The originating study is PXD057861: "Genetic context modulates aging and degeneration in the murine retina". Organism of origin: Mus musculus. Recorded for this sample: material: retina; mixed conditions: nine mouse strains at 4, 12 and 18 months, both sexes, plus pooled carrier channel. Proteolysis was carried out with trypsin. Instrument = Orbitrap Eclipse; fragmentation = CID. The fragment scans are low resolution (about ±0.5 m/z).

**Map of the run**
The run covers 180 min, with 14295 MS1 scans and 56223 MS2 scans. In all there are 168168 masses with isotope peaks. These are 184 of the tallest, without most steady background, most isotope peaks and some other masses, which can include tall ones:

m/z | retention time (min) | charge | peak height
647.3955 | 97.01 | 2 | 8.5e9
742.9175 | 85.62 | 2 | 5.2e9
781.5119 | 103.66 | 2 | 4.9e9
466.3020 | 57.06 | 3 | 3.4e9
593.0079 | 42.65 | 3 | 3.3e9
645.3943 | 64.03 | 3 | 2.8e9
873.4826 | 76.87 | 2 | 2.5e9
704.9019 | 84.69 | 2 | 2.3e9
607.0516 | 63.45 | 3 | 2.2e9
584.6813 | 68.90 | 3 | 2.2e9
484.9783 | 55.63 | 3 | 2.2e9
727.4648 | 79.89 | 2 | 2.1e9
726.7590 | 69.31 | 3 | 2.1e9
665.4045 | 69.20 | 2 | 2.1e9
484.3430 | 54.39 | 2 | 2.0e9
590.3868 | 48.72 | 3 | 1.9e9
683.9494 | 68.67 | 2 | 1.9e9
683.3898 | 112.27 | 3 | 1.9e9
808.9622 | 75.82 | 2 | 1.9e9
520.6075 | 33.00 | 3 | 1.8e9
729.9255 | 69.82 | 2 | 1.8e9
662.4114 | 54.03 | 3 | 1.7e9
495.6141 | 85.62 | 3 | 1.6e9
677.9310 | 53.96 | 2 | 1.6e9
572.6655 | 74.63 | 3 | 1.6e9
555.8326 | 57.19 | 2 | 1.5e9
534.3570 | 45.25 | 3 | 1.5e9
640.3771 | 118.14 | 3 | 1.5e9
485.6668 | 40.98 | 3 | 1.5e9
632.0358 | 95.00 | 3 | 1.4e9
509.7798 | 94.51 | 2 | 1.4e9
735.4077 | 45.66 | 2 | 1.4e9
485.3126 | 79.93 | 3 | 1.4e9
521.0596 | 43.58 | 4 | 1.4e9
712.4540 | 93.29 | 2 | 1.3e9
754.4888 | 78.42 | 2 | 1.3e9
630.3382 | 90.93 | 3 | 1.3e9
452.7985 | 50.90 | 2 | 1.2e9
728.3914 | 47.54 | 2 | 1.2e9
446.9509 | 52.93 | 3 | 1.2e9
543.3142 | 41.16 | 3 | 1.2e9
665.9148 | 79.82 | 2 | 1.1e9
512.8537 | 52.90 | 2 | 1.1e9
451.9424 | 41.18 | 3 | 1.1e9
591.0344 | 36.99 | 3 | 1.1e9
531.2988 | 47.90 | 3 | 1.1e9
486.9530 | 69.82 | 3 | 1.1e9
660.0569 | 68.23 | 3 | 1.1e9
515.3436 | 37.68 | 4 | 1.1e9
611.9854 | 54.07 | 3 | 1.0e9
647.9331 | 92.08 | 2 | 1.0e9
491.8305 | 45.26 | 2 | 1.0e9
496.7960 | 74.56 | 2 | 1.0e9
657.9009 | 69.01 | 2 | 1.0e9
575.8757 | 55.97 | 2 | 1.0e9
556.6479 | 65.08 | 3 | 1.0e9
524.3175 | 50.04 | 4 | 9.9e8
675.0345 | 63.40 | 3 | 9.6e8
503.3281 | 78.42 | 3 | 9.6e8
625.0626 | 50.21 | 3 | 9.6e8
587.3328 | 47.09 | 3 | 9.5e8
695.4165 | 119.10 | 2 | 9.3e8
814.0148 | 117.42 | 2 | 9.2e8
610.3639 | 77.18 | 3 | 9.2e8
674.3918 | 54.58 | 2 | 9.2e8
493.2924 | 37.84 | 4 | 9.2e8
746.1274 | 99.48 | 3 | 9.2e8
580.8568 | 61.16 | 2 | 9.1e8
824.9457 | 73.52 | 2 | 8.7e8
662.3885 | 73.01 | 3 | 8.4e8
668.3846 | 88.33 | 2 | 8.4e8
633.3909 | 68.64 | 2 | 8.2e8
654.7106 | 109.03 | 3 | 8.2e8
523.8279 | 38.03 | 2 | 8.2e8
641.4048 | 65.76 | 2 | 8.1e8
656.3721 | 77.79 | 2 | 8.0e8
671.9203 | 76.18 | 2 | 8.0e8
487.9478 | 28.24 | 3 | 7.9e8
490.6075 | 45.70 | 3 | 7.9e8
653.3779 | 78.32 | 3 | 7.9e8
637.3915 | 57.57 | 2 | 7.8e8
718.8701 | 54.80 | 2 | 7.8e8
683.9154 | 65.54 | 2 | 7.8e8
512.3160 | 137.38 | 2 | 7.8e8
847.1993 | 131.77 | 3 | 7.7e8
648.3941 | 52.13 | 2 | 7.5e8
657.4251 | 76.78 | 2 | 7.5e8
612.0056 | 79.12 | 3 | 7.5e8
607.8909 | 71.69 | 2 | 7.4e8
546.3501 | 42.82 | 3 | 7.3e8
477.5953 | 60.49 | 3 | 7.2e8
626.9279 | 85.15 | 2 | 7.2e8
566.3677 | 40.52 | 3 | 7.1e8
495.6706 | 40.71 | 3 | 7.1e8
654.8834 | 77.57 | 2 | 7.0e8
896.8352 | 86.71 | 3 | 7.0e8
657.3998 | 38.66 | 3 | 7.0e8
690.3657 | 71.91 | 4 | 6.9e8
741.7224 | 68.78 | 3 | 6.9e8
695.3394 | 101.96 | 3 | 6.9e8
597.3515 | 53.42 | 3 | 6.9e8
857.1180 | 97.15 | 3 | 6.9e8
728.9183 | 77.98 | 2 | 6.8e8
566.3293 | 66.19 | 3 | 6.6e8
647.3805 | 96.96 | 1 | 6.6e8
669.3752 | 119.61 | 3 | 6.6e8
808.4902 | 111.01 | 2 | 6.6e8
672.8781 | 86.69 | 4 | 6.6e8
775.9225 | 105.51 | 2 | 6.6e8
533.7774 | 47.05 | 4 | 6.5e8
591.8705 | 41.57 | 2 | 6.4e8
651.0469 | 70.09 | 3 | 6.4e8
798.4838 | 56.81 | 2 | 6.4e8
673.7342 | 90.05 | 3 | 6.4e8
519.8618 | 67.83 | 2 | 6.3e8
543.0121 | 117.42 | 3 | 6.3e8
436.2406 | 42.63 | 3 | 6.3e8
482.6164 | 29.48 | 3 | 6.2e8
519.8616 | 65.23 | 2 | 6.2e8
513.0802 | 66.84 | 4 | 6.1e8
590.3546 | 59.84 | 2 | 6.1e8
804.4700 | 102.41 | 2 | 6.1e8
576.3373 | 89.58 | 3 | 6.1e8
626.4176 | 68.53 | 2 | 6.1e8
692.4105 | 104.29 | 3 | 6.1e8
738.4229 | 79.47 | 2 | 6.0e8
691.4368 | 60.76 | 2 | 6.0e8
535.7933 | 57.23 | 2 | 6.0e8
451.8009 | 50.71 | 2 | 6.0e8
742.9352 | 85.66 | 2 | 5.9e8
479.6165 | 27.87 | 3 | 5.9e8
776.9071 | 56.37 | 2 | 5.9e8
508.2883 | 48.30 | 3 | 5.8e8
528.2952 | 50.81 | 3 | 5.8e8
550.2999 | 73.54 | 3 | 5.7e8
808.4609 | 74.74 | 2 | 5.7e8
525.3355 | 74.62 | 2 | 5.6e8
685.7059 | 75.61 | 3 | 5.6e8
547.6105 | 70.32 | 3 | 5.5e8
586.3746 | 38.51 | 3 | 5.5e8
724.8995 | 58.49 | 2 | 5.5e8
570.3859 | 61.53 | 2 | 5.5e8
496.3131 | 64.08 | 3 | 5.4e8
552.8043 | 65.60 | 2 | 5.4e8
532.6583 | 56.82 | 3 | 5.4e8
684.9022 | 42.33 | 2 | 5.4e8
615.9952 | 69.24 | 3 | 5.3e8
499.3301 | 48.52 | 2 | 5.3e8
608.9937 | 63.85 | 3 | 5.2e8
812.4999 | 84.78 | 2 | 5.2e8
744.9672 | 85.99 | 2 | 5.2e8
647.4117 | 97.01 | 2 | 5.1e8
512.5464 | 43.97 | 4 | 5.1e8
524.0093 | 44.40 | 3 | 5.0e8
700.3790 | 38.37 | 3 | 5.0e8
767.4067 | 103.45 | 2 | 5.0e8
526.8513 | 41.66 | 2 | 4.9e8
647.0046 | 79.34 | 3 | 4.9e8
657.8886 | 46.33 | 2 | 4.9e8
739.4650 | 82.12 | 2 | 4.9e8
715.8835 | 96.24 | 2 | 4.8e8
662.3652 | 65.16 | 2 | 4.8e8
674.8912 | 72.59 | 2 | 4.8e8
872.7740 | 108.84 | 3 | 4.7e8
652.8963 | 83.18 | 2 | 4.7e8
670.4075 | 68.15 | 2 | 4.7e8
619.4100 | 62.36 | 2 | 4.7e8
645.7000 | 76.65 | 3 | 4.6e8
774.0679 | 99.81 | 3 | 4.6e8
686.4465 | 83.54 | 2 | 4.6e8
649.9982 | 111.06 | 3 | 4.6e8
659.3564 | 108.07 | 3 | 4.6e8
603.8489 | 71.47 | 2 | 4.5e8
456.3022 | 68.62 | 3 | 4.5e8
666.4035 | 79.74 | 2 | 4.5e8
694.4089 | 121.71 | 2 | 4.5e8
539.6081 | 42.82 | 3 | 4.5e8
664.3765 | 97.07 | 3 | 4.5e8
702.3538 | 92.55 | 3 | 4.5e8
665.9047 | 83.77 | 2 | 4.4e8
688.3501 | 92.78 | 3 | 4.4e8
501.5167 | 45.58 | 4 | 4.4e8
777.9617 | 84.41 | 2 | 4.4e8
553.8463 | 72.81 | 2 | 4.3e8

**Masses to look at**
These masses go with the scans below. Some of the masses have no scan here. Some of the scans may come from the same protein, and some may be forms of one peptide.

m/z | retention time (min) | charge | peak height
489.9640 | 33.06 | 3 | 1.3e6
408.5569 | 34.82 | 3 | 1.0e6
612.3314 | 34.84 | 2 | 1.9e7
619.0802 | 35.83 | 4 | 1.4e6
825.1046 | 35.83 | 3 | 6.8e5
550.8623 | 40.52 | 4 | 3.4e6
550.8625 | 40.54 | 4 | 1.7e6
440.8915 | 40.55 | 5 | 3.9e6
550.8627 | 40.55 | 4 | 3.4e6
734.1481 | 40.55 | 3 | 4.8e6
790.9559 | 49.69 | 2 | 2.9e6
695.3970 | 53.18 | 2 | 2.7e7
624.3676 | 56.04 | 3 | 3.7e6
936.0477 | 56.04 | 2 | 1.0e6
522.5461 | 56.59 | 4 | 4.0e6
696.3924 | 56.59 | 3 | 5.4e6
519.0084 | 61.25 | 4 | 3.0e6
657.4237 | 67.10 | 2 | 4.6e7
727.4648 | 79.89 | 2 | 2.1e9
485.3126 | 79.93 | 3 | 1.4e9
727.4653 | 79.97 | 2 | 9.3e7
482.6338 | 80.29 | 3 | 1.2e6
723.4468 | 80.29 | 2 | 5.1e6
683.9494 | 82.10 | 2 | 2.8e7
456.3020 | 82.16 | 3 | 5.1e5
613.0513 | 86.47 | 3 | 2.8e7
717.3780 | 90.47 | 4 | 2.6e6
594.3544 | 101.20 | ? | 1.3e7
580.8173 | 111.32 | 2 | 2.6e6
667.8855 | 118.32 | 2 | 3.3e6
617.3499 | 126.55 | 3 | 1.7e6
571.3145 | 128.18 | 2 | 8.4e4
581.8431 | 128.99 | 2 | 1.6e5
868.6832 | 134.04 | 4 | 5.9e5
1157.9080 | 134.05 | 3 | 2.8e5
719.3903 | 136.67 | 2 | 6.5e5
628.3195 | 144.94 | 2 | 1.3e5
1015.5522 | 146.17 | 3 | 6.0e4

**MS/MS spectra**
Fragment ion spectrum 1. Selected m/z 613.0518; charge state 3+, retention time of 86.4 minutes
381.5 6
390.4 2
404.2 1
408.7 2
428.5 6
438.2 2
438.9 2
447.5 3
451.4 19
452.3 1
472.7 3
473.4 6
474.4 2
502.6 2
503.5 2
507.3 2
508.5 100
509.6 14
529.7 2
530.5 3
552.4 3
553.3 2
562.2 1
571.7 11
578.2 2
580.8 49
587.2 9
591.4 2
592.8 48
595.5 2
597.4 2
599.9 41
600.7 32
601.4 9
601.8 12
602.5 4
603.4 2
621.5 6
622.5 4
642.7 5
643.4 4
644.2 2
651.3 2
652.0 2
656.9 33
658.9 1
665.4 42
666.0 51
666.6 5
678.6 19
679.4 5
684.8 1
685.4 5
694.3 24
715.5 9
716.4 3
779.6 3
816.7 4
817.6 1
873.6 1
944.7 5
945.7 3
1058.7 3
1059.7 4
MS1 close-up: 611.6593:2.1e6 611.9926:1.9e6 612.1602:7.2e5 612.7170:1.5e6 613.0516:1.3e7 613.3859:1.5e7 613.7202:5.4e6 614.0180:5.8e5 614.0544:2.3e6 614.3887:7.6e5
Interpretation: (+304.21)-VVVITGANTGIGK(+304.21) (confidence 99%)
Source protein: Retinol dehydrogenase 12 (Rdh12, Q8BYK4)
Fragment annotation: {"451.4": "y1", "508.5": "y2", "621.5": "y3", "678.6": "y4", "779.6": "y5", "447.5": "y6²⁺", "715.5": "b4", "816.7": "b5", "873.6": "b6", "944.7": "b7", "1058.7": "b8", "580.8": "b9²⁺", "665.4": "b11²⁺", "694.3": "b12²⁺", "571.7": "b9-H2O²⁺", "599.9": "b10-H2O²⁺", "452.3": "y1 iso1", "509.6": "y2 iso1", "679.4": "y4 iso1", "716.4": "b4 iso1", "817.6": "b5 iso1", "945.7": "b7 iso1"}

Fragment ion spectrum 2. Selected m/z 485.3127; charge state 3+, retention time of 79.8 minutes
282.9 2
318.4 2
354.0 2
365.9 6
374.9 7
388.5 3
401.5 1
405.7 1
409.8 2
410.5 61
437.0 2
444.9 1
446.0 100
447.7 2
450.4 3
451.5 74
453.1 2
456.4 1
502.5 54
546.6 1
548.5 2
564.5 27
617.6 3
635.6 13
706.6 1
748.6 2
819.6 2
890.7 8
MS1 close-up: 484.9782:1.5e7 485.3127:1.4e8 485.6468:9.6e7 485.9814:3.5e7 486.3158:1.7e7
Interpretation: (+304.21)-SGVSLAALK(+304.21) (confidence 99%)
Source protein: Histone H1.4 (H1-4, P43274) (or a close relative)
Fragment annotation: {"451.5": "y1", "564.5": "y2", "635.6": "y3", "706.6": "y4", "548.5": "b3", "748.6": "b5", "374.9": "b5²⁺", "890.7": "b7", "446.0": "b7²⁺", "502.5": "b8²⁺", "365.9": "b5-H2O²⁺", "437.0": "b7-H2O²⁺", "410.5": "b6²⁺ or y5²⁺"}

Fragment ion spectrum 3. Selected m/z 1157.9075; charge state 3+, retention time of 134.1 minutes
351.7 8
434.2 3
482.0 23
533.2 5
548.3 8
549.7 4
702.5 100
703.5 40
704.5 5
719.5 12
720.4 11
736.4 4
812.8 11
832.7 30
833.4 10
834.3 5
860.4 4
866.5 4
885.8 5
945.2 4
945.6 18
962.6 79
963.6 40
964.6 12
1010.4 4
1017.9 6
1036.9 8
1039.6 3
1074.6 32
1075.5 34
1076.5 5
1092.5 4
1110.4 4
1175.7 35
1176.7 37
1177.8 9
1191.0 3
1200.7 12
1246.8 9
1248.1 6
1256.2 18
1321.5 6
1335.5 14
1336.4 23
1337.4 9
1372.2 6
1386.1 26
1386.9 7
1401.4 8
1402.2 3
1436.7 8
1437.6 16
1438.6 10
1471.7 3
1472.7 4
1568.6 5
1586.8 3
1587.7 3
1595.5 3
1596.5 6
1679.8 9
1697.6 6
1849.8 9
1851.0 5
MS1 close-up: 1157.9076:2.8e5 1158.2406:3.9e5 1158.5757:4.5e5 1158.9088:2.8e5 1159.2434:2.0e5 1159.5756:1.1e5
Interpretation: (+304.21)-EVWLLETPQADDFWC(+57.02)EGEPYPGPK(+304.21) (confidence 99%)
Source protein: 2-aminoethanethiol dioxygenase (Ado, Q6PDY2)
Fragment annotation: {"548.3": "y2", "702.5": "y4", "351.7": "y4²⁺", "962.6": "y6", "482.0": "y6²⁺", "1437.6": "y10", "812.8": "y11²⁺", "434.2": "b1", "533.2": "b2", "719.5": "b3", "832.7": "b4", "945.6": "b5", "1074.6": "b6", "1175.7": "b7", "1471.7": "b10", "1586.8": "b11", "1386.1": "b20²⁺", "1246.8": "b18-H2O²⁺", "703.5": "y4 iso1", "963.6": "y6 iso1", "1438.6": "y10 iso1", "1587.7": "b11 iso1"}

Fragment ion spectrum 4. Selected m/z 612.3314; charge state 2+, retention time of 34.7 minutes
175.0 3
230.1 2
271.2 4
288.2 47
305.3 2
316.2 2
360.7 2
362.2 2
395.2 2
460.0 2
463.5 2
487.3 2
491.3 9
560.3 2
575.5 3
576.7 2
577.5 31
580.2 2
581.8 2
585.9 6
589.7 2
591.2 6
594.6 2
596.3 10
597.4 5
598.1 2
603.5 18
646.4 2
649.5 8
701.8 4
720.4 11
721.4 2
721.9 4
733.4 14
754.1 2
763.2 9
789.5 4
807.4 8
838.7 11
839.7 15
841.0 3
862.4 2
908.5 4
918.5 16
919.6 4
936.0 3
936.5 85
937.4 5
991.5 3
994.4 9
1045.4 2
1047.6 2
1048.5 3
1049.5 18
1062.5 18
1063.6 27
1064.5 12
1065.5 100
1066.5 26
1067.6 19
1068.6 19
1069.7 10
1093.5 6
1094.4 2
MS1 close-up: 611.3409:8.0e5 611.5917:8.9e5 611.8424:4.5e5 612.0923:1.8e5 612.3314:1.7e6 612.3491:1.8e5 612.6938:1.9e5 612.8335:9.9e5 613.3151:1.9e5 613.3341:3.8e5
Interpretation: (+304.21)-GESAASEIR (confidence 99%)
Source protein: Retinol dehydrogenase 12 (Rdh12, Q8BYK4)
Fragment annotation: {"175.0": "y1", "288.2": "y2", "646.4": "y6", "733.4": "y7", "862.4": "y8", "362.2": "b1", "491.3": "b2", "649.5": "b4", "720.4": "b5", "807.4": "b6", "936.5": "b7", "1049.5": "b8", "271.2": "y2-NH3", "487.3": "y4-NH3", "560.3": "b3-H2O", "789.5": "b6-H2O", "918.5": "b7-H2O", "908.5": "a7", "603.5": "precursor-H2O²⁺", "721.4": "b5 iso1", "919.6": "b7-H2O iso1", "937.4": "b7 iso1"}

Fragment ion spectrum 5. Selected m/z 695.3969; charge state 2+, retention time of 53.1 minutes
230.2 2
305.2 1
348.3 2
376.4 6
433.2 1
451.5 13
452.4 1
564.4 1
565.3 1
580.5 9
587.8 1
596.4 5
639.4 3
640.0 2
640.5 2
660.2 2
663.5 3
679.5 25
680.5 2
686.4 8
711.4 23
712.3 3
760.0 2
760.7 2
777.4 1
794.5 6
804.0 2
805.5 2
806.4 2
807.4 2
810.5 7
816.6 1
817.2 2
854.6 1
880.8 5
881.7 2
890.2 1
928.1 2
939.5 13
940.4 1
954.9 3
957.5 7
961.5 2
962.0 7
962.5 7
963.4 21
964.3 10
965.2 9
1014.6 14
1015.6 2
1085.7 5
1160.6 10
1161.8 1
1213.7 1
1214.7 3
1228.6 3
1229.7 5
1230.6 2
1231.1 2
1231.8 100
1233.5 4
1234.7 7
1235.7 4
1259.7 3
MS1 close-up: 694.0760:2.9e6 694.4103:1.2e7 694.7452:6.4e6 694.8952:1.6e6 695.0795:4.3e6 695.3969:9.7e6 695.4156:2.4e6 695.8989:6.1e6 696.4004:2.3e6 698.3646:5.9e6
Interpretation: (+304.21)-AGYDVEK(+304.21) (confidence 99%)
Source protein: Histone H1.4 (H1-4, P43274) (or a close relative)
Fragment annotation: {"451.5": "y1", "580.5": "y2", "679.5": "y3", "794.5": "y4", "957.5": "y5", "1014.6": "y6", "376.4": "b1", "596.4": "b3", "711.4": "b4", "810.5": "b5", "939.5": "b6", "686.4": "precursor-H2O²⁺", "452.4": "y1 iso1", "680.5": "y3 iso1", "712.3": "b4 iso1", "940.4": "b6 iso1", "1015.6": "y6 iso1"}

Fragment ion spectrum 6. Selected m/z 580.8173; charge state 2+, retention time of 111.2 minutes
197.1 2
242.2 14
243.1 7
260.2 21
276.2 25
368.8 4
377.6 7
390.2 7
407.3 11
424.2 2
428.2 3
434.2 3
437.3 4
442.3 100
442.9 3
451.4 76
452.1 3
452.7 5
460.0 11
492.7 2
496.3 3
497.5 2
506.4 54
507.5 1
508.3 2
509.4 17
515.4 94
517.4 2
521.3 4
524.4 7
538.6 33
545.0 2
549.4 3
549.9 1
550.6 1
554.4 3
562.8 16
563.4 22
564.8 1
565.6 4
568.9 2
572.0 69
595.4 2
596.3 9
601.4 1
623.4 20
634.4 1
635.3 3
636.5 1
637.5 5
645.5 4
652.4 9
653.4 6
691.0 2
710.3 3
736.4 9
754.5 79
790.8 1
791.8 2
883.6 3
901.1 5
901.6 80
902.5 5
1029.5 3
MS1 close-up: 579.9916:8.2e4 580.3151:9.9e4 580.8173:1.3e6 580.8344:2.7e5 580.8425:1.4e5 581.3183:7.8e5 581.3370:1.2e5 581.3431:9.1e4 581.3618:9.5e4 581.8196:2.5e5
Interpretation: (+304.21)-GFSGTFQL (confidence 99%)
Source protein: Heterochromatin protein 1-binding protein 3 (Hp1bp3, Q3TEA8)
Fragment annotation: {"260.2": "y2", "407.3": "y3", "508.3": "y4", "652.4": "y6", "509.4": "b2", "596.3": "b3", "653.4": "b4", "754.5": "b5", "901.6": "b6", "1029.5": "b7", "242.2": "y2-H2O", "390.2": "y3-NH3", "736.4": "b5-H2O", "883.6": "b6-H2O", "572.0": "precursor-H2O²⁺", "902.5": "b6 iso1"}

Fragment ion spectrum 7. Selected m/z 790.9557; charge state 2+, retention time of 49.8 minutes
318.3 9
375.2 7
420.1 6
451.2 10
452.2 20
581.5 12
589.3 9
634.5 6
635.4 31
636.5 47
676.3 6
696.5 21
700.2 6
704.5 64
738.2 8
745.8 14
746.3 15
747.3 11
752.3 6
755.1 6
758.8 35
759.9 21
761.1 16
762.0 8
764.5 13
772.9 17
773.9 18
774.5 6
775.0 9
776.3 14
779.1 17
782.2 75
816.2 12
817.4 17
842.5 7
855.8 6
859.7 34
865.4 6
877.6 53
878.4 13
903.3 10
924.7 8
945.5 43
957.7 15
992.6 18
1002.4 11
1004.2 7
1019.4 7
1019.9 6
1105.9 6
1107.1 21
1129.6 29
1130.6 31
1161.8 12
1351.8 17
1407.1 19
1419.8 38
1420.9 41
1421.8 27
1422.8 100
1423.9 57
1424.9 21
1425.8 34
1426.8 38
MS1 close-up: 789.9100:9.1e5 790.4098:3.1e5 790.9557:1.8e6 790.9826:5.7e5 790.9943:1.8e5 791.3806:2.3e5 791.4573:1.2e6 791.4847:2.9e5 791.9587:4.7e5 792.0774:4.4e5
Interpretation: (+304.21)-FHDLQGQK(+304.21) (confidence 99%)
Source protein: Retinol dehydrogenase 12 (Rdh12, Q8BYK4)
Fragment annotation: {"636.5": "y3", "764.5": "y4", "877.6": "y5", "992.6": "y6", "1129.6": "y7", "452.2": "b1", "589.3": "b2", "704.5": "b3", "817.4": "b4", "945.5": "b5", "1130.6": "b7", "676.3": "a3", "782.2": "precursor-H2O²⁺", "878.4": "y5 iso1"}

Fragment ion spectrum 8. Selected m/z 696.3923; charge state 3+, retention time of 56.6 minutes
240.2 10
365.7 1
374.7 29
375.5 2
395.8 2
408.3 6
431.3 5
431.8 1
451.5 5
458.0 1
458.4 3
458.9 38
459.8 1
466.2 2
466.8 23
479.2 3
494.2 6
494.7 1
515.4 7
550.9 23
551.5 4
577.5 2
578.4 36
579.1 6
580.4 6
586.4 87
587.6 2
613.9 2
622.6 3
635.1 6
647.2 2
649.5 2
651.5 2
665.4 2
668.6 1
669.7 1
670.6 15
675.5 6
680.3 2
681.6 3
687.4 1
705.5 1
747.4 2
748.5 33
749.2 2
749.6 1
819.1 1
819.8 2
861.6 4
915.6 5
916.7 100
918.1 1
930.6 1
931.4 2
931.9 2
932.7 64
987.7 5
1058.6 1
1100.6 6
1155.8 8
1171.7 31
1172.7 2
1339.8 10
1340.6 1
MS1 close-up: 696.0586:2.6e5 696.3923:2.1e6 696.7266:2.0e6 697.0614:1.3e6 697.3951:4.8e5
Interpretation: (+304.21)-SETAPAAPAAPAPAEK(+304.21) (confidence 99%)
Source protein: Histone H1.4 (H1-4, P43274)
Fragment annotation: {"451.5": "y1", "580.4": "y2", "651.5": "y3", "748.5": "y4", "374.7": "y4²⁺", "916.7": "y6", "458.9": "y6²⁺", "987.7": "y7", "1155.8": "y9", "578.4": "y9²⁺", "613.9": "y10²⁺", "622.6": "b3", "861.6": "b6", "431.3": "b6²⁺", "932.7": "b7", "466.8": "b7²⁺", "515.4": "b8²⁺", "1100.6": "b9", "550.9": "b9²⁺", "1171.7": "b10", "586.4": "b10²⁺", "635.1": "b11²⁺", "1339.8": "b12", "670.6": "b12²⁺", "675.5": "b4-H2O", "665.4": "a4", "1172.7": "b10 iso1", "1340.6": "b12 iso1"}

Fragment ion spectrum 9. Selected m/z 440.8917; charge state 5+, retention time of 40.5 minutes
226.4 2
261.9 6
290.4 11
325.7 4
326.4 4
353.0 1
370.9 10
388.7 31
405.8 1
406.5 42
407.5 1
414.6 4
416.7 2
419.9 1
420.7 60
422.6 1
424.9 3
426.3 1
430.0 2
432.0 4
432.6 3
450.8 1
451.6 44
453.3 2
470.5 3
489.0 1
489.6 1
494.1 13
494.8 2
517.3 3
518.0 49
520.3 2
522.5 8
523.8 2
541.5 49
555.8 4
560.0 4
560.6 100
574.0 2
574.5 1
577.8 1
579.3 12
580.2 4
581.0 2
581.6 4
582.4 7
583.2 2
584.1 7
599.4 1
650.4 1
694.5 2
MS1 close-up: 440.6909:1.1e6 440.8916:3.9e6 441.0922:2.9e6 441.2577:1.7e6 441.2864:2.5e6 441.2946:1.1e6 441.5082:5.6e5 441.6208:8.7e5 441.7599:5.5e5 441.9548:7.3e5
Interpretation: (+304.21)-AK(+304.21)K(+304.21)PAAAAGAK(+304.21) (confidence 95%)
Source protein: Histone H1.4 (H1-4, P43274) (or a close relative)
Fragment annotation: {"451.6": "y1", "522.5": "y2", "261.9": "y2²⁺", "579.3": "y3", "290.4": "y3²⁺", "432.6": "y7²⁺", "494.1": "b6³⁺", "518.0": "b7³⁺", "541.5": "b8³⁺", "560.6": "b9³⁺", "580.2": "y3 iso1"}

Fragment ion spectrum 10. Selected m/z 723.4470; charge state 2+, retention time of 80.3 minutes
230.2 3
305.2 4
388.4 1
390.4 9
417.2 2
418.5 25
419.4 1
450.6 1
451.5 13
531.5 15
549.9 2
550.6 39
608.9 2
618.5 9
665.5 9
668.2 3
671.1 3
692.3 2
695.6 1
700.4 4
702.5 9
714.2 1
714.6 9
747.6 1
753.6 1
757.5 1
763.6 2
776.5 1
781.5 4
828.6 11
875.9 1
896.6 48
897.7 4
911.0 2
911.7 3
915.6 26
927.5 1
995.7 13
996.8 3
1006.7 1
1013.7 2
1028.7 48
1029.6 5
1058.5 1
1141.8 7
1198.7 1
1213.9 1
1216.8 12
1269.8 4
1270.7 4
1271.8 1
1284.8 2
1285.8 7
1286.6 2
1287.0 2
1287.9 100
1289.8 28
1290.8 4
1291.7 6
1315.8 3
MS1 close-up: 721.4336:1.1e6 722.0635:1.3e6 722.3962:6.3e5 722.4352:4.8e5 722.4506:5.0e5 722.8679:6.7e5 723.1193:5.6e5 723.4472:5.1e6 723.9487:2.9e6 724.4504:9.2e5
Interpretation: (+304.21)-LTVYDVK(+304.21) (confidence 99%)
Source protein: Type II inositol 3,4-bisphosphate 4-phosphatase (Inpp4b, Q6P1Y8)
Fragment annotation: {"451.5": "y1", "550.6": "y2", "665.5": "y3", "828.6": "y4", "1028.7": "y6", "418.5": "b1", "618.5": "b3", "781.5": "b4", "896.6": "b5", "995.7": "b6", "763.6": "b4-H2O", "390.4": "a1", "714.6": "precursor-H2O²⁺", "419.4": "b1 iso1", "897.7": "b5 iso1", "996.8": "b6 iso1", "1029.6": "y6 iso1"}

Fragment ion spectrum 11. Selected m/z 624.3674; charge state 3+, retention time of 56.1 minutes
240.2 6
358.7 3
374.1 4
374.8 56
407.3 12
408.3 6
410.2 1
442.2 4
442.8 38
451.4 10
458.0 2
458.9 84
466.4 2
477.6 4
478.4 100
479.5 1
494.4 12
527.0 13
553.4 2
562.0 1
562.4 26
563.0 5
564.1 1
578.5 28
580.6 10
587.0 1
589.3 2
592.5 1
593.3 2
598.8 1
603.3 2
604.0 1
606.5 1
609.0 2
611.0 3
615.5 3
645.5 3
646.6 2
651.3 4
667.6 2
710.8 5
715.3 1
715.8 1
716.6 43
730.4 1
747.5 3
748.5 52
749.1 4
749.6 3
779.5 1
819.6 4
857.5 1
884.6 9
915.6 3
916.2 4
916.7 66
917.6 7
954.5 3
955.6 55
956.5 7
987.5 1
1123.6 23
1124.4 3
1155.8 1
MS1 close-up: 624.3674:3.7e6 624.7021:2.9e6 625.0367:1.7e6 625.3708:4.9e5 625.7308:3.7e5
Compared with scan 8, the neutral mass is about 216.07 Da lighter. Recurring here: scan 8's y1, y2, y3, y4, y4²⁺, y6, y6²⁺ and y9²⁺. Moved by the same mass, divided by the ion's charge: that scan's b6 to 645.5 (b4 here), b7 to 716.6 (b5 here), b8²⁺ to 407.3 (b6²⁺ here), b9 to 884.6 (b7 here), b9²⁺ to 442.8 (b7²⁺ here).
Interpretation: (+304.21)-TAPAAPAAPAPAEK(+304.21) (confidence 99%)
Source protein: Histone H1.4 (H1-4, P43274)
Fragment annotation: {"451.4": "y1", "580.6": "y2", "651.3": "y3", "748.5": "y4", "374.8": "y4²⁺", "819.6": "y5", "916.7": "y6", "458.9": "y6²⁺", "494.4": "y7²⁺", "578.5": "y9²⁺", "477.6": "b2", "645.5": "b4", "716.6": "b5", "407.3": "b6²⁺", "884.6": "b7", "442.8": "b7²⁺", "955.6": "b8", "478.4": "b8²⁺", "527.0": "b9²⁺", "1123.6": "b10", "611.0": "b11²⁺", "562.4": "b10²⁺ or y2-H2O", "917.6": "y6 iso1", "956.5": "b8 iso1"}

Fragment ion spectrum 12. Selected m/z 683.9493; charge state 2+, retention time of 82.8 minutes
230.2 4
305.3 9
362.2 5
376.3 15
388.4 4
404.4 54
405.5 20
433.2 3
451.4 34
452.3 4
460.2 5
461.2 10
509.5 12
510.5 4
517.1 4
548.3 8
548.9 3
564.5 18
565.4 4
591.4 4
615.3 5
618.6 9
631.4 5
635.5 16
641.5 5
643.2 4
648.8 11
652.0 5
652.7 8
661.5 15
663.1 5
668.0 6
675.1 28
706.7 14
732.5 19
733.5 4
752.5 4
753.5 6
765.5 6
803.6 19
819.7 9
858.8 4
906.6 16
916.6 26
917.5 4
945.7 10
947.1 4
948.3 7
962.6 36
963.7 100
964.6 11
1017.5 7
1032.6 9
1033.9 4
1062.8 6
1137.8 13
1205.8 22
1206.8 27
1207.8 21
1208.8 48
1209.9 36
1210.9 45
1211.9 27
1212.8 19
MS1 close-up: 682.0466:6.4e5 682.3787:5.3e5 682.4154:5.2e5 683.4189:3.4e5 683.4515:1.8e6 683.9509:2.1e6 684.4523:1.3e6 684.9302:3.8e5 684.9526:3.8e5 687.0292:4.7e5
Compared with scan 2, the neutral mass is about 87.03 Da lighter. Shared peaks include that scan's y1, y2, y3 and y4. Shifted by that mass: scan 2's b5 to 661.5 (b4 here), b7 to 803.6 (b6 here).
Interpretation: (+304.21)-GVSLAALK(+304.21) (confidence 95%)
Source protein: Histone H1.4 (H1-4, P43274) (or a close relative)
Fragment annotation: {"451.4": "y1", "564.5": "y2", "635.5": "y3", "706.7": "y4", "819.7": "y5", "906.6": "y6", "362.2": "b1", "548.3": "b3", "661.5": "b4", "732.5": "b5", "803.6": "b6", "916.6": "b7", "675.1": "precursor-H2O²⁺", "452.3": "y1 iso1", "565.4": "y2 iso1", "733.5": "b5 iso1", "917.5": "b7 iso1"}

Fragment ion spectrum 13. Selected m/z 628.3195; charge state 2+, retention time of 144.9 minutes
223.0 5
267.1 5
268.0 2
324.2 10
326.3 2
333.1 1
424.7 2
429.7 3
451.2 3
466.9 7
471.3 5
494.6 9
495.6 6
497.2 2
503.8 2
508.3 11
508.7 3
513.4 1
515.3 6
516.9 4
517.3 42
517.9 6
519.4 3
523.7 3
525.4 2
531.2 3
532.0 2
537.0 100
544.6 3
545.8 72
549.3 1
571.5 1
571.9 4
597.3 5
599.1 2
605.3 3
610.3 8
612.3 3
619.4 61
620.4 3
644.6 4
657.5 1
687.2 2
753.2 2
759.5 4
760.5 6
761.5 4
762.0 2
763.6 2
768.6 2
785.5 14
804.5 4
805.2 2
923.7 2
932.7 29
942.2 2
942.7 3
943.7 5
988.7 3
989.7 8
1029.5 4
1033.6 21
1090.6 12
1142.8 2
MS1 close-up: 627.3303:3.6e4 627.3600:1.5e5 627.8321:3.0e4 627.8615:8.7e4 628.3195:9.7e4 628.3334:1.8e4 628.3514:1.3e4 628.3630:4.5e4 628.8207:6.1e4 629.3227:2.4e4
Interpretation: (+304.21)-FFGEFTGF (confidence 99%)
Source protein: 116 kDa U5 small nuclear ribonucleoprotein component (Eftud2, O08810)
Fragment annotation: {"324.2": "y3", "471.3": "y4", "804.5": "y7", "785.5": "b4", "932.7": "b5", "1033.6": "b6", "1090.6": "b7", "619.4": "precursor-H2O²⁺"}

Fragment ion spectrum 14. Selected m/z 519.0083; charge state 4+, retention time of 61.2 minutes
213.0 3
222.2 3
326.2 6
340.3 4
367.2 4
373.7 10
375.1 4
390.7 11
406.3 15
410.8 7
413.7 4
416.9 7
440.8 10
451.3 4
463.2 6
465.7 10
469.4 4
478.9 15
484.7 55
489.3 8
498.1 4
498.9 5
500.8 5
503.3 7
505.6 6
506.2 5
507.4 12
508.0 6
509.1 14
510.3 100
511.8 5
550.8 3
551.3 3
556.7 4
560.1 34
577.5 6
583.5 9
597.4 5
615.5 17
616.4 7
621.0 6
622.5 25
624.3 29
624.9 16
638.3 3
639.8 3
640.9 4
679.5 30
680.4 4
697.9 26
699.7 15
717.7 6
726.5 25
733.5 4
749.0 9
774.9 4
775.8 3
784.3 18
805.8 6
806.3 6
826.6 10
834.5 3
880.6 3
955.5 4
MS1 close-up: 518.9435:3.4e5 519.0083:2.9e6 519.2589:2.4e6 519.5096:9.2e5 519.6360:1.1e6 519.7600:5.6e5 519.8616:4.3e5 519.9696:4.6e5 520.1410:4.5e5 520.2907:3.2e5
Interpretation: (+304.21)-TTDGFETHFGVNHLGH (confidence 99%)
Source protein: Retinol dehydrogenase 12 (Rdh12, Q8BYK4)
Fragment annotation: {"577.5": "y5", "733.5": "y7", "880.6": "y8", "440.8": "y8²⁺", "560.1": "y10²⁺", "373.7": "y10³⁺", "624.3": "y11²⁺", "697.9": "y12²⁺", "465.7": "y12³⁺", "726.5": "y13²⁺", "484.7": "y13³⁺", "784.3": "y14²⁺", "834.5": "y15²⁺", "406.3": "b1", "507.4": "b2", "622.5": "b3", "679.5": "b4", "826.6": "b5", "955.5": "b6", "597.4": "b8²⁺", "699.7": "b10²⁺", "749.0": "b11²⁺", "583.5": "b13³⁺", "489.3": "b2-H2O", "680.4": "b4 iso1"}

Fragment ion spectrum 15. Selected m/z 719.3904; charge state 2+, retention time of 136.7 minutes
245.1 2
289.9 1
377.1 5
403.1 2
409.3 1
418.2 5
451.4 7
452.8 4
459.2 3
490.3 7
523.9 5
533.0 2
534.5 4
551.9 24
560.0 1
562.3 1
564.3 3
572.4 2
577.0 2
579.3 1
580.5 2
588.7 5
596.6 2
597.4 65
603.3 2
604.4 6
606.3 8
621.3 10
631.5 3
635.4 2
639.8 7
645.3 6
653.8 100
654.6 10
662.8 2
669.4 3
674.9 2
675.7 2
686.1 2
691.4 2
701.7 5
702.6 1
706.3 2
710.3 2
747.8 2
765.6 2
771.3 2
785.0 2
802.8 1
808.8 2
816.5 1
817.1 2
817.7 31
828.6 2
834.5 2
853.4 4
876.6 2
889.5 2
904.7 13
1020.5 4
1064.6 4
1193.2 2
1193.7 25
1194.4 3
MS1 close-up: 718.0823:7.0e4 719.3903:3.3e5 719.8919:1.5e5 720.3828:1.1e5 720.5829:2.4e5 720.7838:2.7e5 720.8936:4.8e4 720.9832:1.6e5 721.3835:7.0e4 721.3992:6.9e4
Interpretation: (+304.21)-LWNVSC(+57.02)ELL (confidence 99%)
Source protein: Retinol dehydrogenase 12 (Rdh12, Q8BYK4)
Fragment annotation: {"245.1": "y2", "621.3": "y5", "834.5": "y7", "1020.5": "y8", "418.2": "b1", "604.4": "b2", "817.7": "b4", "904.7": "b5", "1064.6": "b6", "1193.7": "b7", "603.3": "y5-H2O"}

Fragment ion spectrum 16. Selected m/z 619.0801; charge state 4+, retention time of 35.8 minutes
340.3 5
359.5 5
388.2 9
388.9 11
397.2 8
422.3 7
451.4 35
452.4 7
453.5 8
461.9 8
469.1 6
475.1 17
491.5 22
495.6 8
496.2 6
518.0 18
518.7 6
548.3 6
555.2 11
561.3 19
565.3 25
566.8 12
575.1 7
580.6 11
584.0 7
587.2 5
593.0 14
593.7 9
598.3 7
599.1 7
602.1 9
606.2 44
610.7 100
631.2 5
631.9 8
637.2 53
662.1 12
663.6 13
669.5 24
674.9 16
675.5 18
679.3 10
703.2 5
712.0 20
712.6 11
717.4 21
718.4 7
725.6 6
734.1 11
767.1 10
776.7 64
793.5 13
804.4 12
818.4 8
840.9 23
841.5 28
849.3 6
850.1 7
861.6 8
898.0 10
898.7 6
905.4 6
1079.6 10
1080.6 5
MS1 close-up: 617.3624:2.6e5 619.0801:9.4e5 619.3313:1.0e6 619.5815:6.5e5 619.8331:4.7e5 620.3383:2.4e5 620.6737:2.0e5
Interpretation: (+304.21)-GEPESGEK(+304.21)EENNNK(+304.21) (confidence 99%)
Source protein: Heterochromatin protein 1-binding protein 3 (Hp1bp3, Q3TEA8)
Fragment annotation: {"451.4": "y1", "565.3": "y2", "679.3": "y3", "340.3": "y3²⁺", "793.5": "y4", "461.9": "y5²⁺", "491.5": "b2", "717.4": "b4", "804.4": "b5", "712.0": "b8²⁺", "776.7": "b9²⁺", "840.9": "b10²⁺", "898.0": "b11²⁺", "495.6": "y7³⁺ or b7²⁺", "452.4": "y1 iso1", "718.4": "b4 iso1"}

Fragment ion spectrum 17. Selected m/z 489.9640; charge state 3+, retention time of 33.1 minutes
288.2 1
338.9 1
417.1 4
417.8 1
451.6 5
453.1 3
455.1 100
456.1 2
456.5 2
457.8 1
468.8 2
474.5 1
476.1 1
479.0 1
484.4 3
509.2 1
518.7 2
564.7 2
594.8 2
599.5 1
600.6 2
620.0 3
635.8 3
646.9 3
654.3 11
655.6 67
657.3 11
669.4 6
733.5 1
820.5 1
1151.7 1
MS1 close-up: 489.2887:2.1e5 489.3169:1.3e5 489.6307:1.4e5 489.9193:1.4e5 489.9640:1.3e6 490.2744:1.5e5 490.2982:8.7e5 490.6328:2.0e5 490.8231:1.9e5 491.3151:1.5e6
Interpretation: (+304.21)-NREEAIK(+304.21) (confidence 65%)
Source protein: Myosin-9 (Myh9, Q8VDD5), if the peptide is right
Fragment annotation: {"451.6": "y1", "564.7": "y2", "635.8": "y3", "453.1": "b5²⁺", "484.4": "precursor-H2O³⁺"}

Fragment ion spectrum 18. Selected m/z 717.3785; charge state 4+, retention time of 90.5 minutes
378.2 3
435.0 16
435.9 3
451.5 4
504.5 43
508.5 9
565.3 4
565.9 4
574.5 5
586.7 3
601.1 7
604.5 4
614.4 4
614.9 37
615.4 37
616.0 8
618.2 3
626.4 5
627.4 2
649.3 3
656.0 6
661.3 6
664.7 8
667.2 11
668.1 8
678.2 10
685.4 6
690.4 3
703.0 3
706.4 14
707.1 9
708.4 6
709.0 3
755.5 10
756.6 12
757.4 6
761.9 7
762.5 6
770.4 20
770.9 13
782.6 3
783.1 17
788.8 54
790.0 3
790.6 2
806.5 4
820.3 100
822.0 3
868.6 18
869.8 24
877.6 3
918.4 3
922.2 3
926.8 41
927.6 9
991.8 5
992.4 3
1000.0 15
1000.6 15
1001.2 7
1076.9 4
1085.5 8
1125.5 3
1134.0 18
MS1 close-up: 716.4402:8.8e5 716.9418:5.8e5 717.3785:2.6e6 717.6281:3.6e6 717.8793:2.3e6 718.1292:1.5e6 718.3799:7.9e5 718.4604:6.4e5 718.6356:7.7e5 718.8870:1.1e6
Interpretation: (+304.21)-AGAPPGLFNVVQGGAATGQFLC(+57.02)HHR (confidence 99%)
Source protein: 4-trimethylaminobutyraldehyde dehydrogenase (Aldh9a1, Q9JLJ2)
Fragment annotation: {"678.2": "y12²⁺", "706.4": "y13²⁺", "770.4": "y14²⁺", "820.3": "y15²⁺", "869.8": "y16²⁺", "926.8": "y17²⁺", "667.2": "y18³⁺", "1134.0": "y21²⁺", "788.8": "y22³⁺", "504.5": "b3", "755.5": "b6", "868.6": "b7", "614.9": "b10²⁺", "664.7": "b11²⁺", "1000.0": "b19²⁺ or y18²⁺"}

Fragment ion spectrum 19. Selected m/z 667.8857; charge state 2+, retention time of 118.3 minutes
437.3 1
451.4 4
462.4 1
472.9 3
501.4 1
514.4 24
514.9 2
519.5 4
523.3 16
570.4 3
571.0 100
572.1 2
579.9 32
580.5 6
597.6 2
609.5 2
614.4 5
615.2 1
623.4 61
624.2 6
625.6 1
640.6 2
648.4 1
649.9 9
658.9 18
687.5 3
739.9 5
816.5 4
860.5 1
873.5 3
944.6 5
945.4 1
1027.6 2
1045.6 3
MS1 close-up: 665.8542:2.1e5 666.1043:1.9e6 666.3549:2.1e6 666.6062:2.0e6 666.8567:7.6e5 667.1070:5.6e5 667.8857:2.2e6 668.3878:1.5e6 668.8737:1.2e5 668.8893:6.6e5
Interpretation: (+304.21)-TIPAWATLSA (confidence 90%)
Source protein: Heterochromatin protein 1-binding protein 3 (Hp1bp3, Q3TEA8)
Fragment annotation: {"816.5": "y8", "519.5": "b2", "687.5": "b4", "873.5": "b5", "944.6": "b6", "1045.6": "b7", "501.4": "b2-H2O", "1027.6": "b7-H2O", "658.9": "precursor-H2O²⁺"}

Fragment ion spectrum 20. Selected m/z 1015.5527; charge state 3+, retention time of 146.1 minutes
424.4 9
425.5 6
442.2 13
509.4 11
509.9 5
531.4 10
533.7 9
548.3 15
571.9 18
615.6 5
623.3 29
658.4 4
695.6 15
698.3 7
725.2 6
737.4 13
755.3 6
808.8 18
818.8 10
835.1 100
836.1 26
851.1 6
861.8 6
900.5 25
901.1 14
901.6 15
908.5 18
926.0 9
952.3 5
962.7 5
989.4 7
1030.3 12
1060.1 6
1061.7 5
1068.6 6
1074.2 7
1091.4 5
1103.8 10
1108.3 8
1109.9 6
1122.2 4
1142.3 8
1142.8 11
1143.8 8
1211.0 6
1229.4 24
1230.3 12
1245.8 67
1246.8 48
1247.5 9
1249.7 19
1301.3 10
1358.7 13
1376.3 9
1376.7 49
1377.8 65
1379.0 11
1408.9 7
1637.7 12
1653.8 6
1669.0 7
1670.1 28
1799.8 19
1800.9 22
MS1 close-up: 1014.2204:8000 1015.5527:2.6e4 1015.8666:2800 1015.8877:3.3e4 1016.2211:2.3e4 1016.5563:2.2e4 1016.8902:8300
Interpretation: (+304.21)-GFSGTFQLSFPYYPSPGVLFPK(+304.21) (confidence 99%)
Source protein: Heterochromatin protein 1-binding protein 3 (Hp1bp3, Q3TEA8)
Fragment annotation: {"548.3": "y2", "695.6": "y3", "1061.7": "y7", "1245.8": "y9", "1408.9": "y10", "1669.0": "y12", "835.1": "y12²⁺", "908.5": "y13²⁺", "952.3": "y14²⁺", "509.4": "b2", "1142.8": "b8", "571.9": "b8²⁺", "1229.4": "b9", "1376.7": "b10", "737.4": "b11²⁺", "818.8": "b12²⁺", "1799.8": "b13", "900.5": "b13²⁺", "1358.7": "b10-H2O", "531.4": "y7²⁺ or y2-NH3", "1143.8": "b8 iso1", "1230.3": "b9 iso1", "1246.8": "y9 iso1", "1800.9": "b13 iso1"}

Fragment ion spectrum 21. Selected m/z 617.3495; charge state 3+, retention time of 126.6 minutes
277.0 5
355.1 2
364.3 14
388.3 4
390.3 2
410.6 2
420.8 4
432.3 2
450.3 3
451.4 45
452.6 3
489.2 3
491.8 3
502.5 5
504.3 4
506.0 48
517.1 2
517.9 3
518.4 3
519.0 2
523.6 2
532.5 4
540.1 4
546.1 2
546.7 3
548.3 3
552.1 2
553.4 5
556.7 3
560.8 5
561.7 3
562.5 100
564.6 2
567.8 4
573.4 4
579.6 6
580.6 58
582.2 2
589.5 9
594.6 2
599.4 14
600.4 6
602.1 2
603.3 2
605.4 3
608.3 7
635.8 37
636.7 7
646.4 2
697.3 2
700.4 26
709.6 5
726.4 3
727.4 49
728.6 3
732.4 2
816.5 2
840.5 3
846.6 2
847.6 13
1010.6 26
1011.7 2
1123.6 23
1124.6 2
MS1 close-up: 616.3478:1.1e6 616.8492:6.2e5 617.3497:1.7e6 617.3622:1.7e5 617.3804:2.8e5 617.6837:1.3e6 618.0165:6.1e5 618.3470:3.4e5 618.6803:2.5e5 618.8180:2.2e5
Interpretation: (+304.21)-AWGLDYLFEK(+304.21) (confidence 99%)
Source protein: Thiopurine S-methyltransferase (Tpmt, O55060)
Fragment annotation: {"451.4": "y1", "580.6": "y2", "727.4": "y3", "364.3": "y3²⁺", "840.5": "y4", "502.5": "y5²⁺", "732.4": "b4", "847.6": "b5", "1010.6": "b6", "506.0": "b6²⁺", "1123.6": "b7", "635.8": "b8²⁺", "700.4": "b9²⁺", "709.6": "y3-H2O", "562.5": "b2 or b7²⁺", "728.6": "y3 iso1", "1011.7": "b6 iso1", "1124.6": "b7 iso1"}

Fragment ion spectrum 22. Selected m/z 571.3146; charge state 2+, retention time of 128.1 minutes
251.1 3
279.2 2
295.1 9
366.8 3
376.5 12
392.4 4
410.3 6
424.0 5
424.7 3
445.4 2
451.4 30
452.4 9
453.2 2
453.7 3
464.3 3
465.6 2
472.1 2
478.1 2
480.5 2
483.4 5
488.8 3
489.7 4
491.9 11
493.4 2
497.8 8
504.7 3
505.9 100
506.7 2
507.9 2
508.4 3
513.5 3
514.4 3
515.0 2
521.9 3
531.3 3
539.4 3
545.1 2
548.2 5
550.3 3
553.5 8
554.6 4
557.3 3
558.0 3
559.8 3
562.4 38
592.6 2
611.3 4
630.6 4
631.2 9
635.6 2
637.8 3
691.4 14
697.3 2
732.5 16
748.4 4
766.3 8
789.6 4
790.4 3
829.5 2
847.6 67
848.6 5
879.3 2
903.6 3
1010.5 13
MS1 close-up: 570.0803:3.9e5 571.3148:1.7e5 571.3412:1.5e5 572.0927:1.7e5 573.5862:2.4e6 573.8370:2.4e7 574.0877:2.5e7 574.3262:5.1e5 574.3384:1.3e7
Relative to scan 21, this peptide measures about 708.41 Da lighter. Shared peaks include that scan's b4, b5 and b6.
Interpretation: (+304.21)-AWGLDYL (confidence 95%)
Source protein: Thiopurine S-methyltransferase (Tpmt, O55060)
Fragment annotation: {"295.1": "y2", "410.3": "y3", "376.5": "b1", "732.5": "b4", "847.6": "b5", "1010.5": "b6", "748.4": "y6-H2O", "829.5": "b5-H2O", "848.6": "b5 iso1"}

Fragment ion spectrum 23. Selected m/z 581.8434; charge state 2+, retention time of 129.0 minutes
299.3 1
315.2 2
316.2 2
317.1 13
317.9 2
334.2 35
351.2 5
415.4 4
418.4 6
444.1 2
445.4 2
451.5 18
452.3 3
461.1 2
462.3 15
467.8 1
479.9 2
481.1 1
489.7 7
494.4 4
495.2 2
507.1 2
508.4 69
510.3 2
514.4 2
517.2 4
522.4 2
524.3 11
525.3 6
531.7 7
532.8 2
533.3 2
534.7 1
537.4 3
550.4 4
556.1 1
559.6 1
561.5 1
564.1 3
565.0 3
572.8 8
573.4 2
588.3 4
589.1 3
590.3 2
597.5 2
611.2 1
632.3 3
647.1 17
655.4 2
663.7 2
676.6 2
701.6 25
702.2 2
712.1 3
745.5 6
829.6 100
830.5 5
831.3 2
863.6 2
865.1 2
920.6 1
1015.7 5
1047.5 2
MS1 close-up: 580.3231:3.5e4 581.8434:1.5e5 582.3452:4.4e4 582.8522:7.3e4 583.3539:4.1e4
Interpretation: (+304.21)-LLGIQWE (confidence 99%)
Source protein: Retinol dehydrogenase 12 (Rdh12, Q8BYK4)
Fragment annotation: {"334.2": "y2", "462.3": "y3", "745.5": "y6", "418.4": "b1", "588.3": "b3", "701.6": "b4", "829.6": "b5", "1015.7": "b6", "317.1": "y2-NH3", "572.8": "precursor-H2O²⁺", "830.5": "b5 iso1"}

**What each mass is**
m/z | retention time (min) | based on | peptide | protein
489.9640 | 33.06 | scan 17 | (+304.21)-NREEAIK(+304.21) (uncertain) | Myh9, if the peptide is right
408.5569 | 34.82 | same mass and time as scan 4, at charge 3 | (+304.21)-GESAASEIR | Rdh12
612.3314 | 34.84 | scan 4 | (+304.21)-GESAASEIR | Rdh12
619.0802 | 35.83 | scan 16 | (+304.21)-GEPESGEK(+304.21)EENNNK(+304.21) | Hp1bp3
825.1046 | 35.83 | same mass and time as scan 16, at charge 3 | (+304.21)-GEPESGEK(+304.21)EENNNK(+304.21) | Hp1bp3
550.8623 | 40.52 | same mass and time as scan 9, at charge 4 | (+304.21)-AK(+304.21)K(+304.21)PAAAAGAK(+304.21) | H1-4 (or a close relative)
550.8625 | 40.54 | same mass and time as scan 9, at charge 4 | (+304.21)-AK(+304.21)K(+304.21)PAAAAGAK(+304.21) | H1-4 (or a close relative)
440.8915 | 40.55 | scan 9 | (+304.21)-AK(+304.21)K(+304.21)PAAAAGAK(+304.21) | H1-4 (or a close relative)
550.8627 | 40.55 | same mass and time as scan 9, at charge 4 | (+304.21)-AK(+304.21)K(+304.21)PAAAAGAK(+304.21) | H1-4 (or a close relative)
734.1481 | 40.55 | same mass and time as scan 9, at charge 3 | (+304.21)-AK(+304.21)K(+304.21)PAAAAGAK(+304.21) | H1-4 (or a close relative)
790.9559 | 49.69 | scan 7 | (+304.21)-FHDLQGQK(+304.21) | Rdh12
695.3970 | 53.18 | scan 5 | (+304.21)-AGYDVEK(+304.21) | H1-4 (or a close relative)
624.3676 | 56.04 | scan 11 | (+304.21)-TAPAAPAAPAPAEK(+304.21) | H1-4
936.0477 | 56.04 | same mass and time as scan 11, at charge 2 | (+304.21)-TAPAAPAAPAPAEK(+304.21) | H1-4
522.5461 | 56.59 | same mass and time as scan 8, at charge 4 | (+304.21)-SETAPAAPAAPAPAEK(+304.21) | H1-4
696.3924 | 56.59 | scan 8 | (+304.21)-SETAPAAPAAPAPAEK(+304.21) | H1-4
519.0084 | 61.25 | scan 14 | (+304.21)-TTDGFETHFGVNHLGH | Rdh12
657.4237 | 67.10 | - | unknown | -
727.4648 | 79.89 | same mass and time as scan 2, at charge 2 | (+304.21)-SGVSLAALK(+304.21) | H1-4 (or a close relative)
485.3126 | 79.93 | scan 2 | (+304.21)-SGVSLAALK(+304.21) | H1-4 (or a close relative)
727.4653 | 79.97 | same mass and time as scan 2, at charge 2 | (+304.21)-SGVSLAALK(+304.21) | H1-4 (or a close relative)
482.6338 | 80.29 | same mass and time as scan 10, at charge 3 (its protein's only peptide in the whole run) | (+304.21)-LTVYDVK(+304.21) | Inpp4b (rests on one peptide)
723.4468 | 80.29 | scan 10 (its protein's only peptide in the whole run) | (+304.21)-LTVYDVK(+304.21) | Inpp4b (rests on one peptide)
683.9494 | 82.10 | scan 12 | (+304.21)-GVSLAALK(+304.21) | H1-4 (or a close relative)
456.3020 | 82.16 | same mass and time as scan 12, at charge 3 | (+304.21)-GVSLAALK(+304.21) | H1-4 (or a close relative)
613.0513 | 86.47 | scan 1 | (+304.21)-VVVITGANTGIGK(+304.21) | Rdh12
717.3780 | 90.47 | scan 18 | (+304.21)-AGAPPGLFNVVQGGAATGQFLC(+57.02)HHR | Aldh9a1
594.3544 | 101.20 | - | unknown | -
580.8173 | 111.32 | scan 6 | (+304.21)-GFSGTFQL | Hp1bp3
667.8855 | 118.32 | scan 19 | (+304.21)-TIPAWATLSA | Hp1bp3
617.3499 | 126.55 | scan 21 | (+304.21)-AWGLDYLFEK(+304.21) | Tpmt
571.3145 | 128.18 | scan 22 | (+304.21)-AWGLDYL | Tpmt
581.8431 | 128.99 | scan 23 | (+304.21)-LLGIQWE | Rdh12
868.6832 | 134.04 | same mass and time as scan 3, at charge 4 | (+304.21)-EVWLLETPQADDFWC(+57.02)EGEPYPGPK(+304.21) | Ado
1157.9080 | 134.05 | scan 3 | (+304.21)-EVWLLETPQADDFWC(+57.02)EGEPYPGPK(+304.21) | Ado
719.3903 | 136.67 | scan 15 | (+304.21)-LWNVSC(+57.02)ELL | Rdh12
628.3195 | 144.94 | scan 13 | (+304.21)-FFGEFTGF | Eftud2
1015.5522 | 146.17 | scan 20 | (+304.21)-GFSGTFQLSFPYYPSPGVLFPK(+304.21) | Hp1bp3

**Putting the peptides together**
- Scans 1, 4, 7, 14, 15 and 23: 6 peptides of Retinol dehydrogenase 12 (Rdh12, Q8BYK4). These scans cover residues 41-53, 76-84, 136-151, 185-192 and 303-316 of its 316 residues.
- Scans 2, 5, 8, 9, 11 and 12: 6 peptides of Histone H1.4 (H1-4, P43274). These scans cover residues 2-17, 55-63, 69-75 and 158-168 of its 219 residues. 4 of the peptides could also come from a close relative.
- Scans 6, 16, 19 and 20: 4 peptides of Heterochromatin protein 1-binding protein 3 (Hp1bp3, Q3TEA8). These scans cover residues 98-111, 134-143 and 404-425 of its 554 residues.
- Scans 21 and 22: 2 peptides of Thiopurine S-methyltransferase (Tpmt, O55060). These scans cover residues 224-233 of its 240 residues.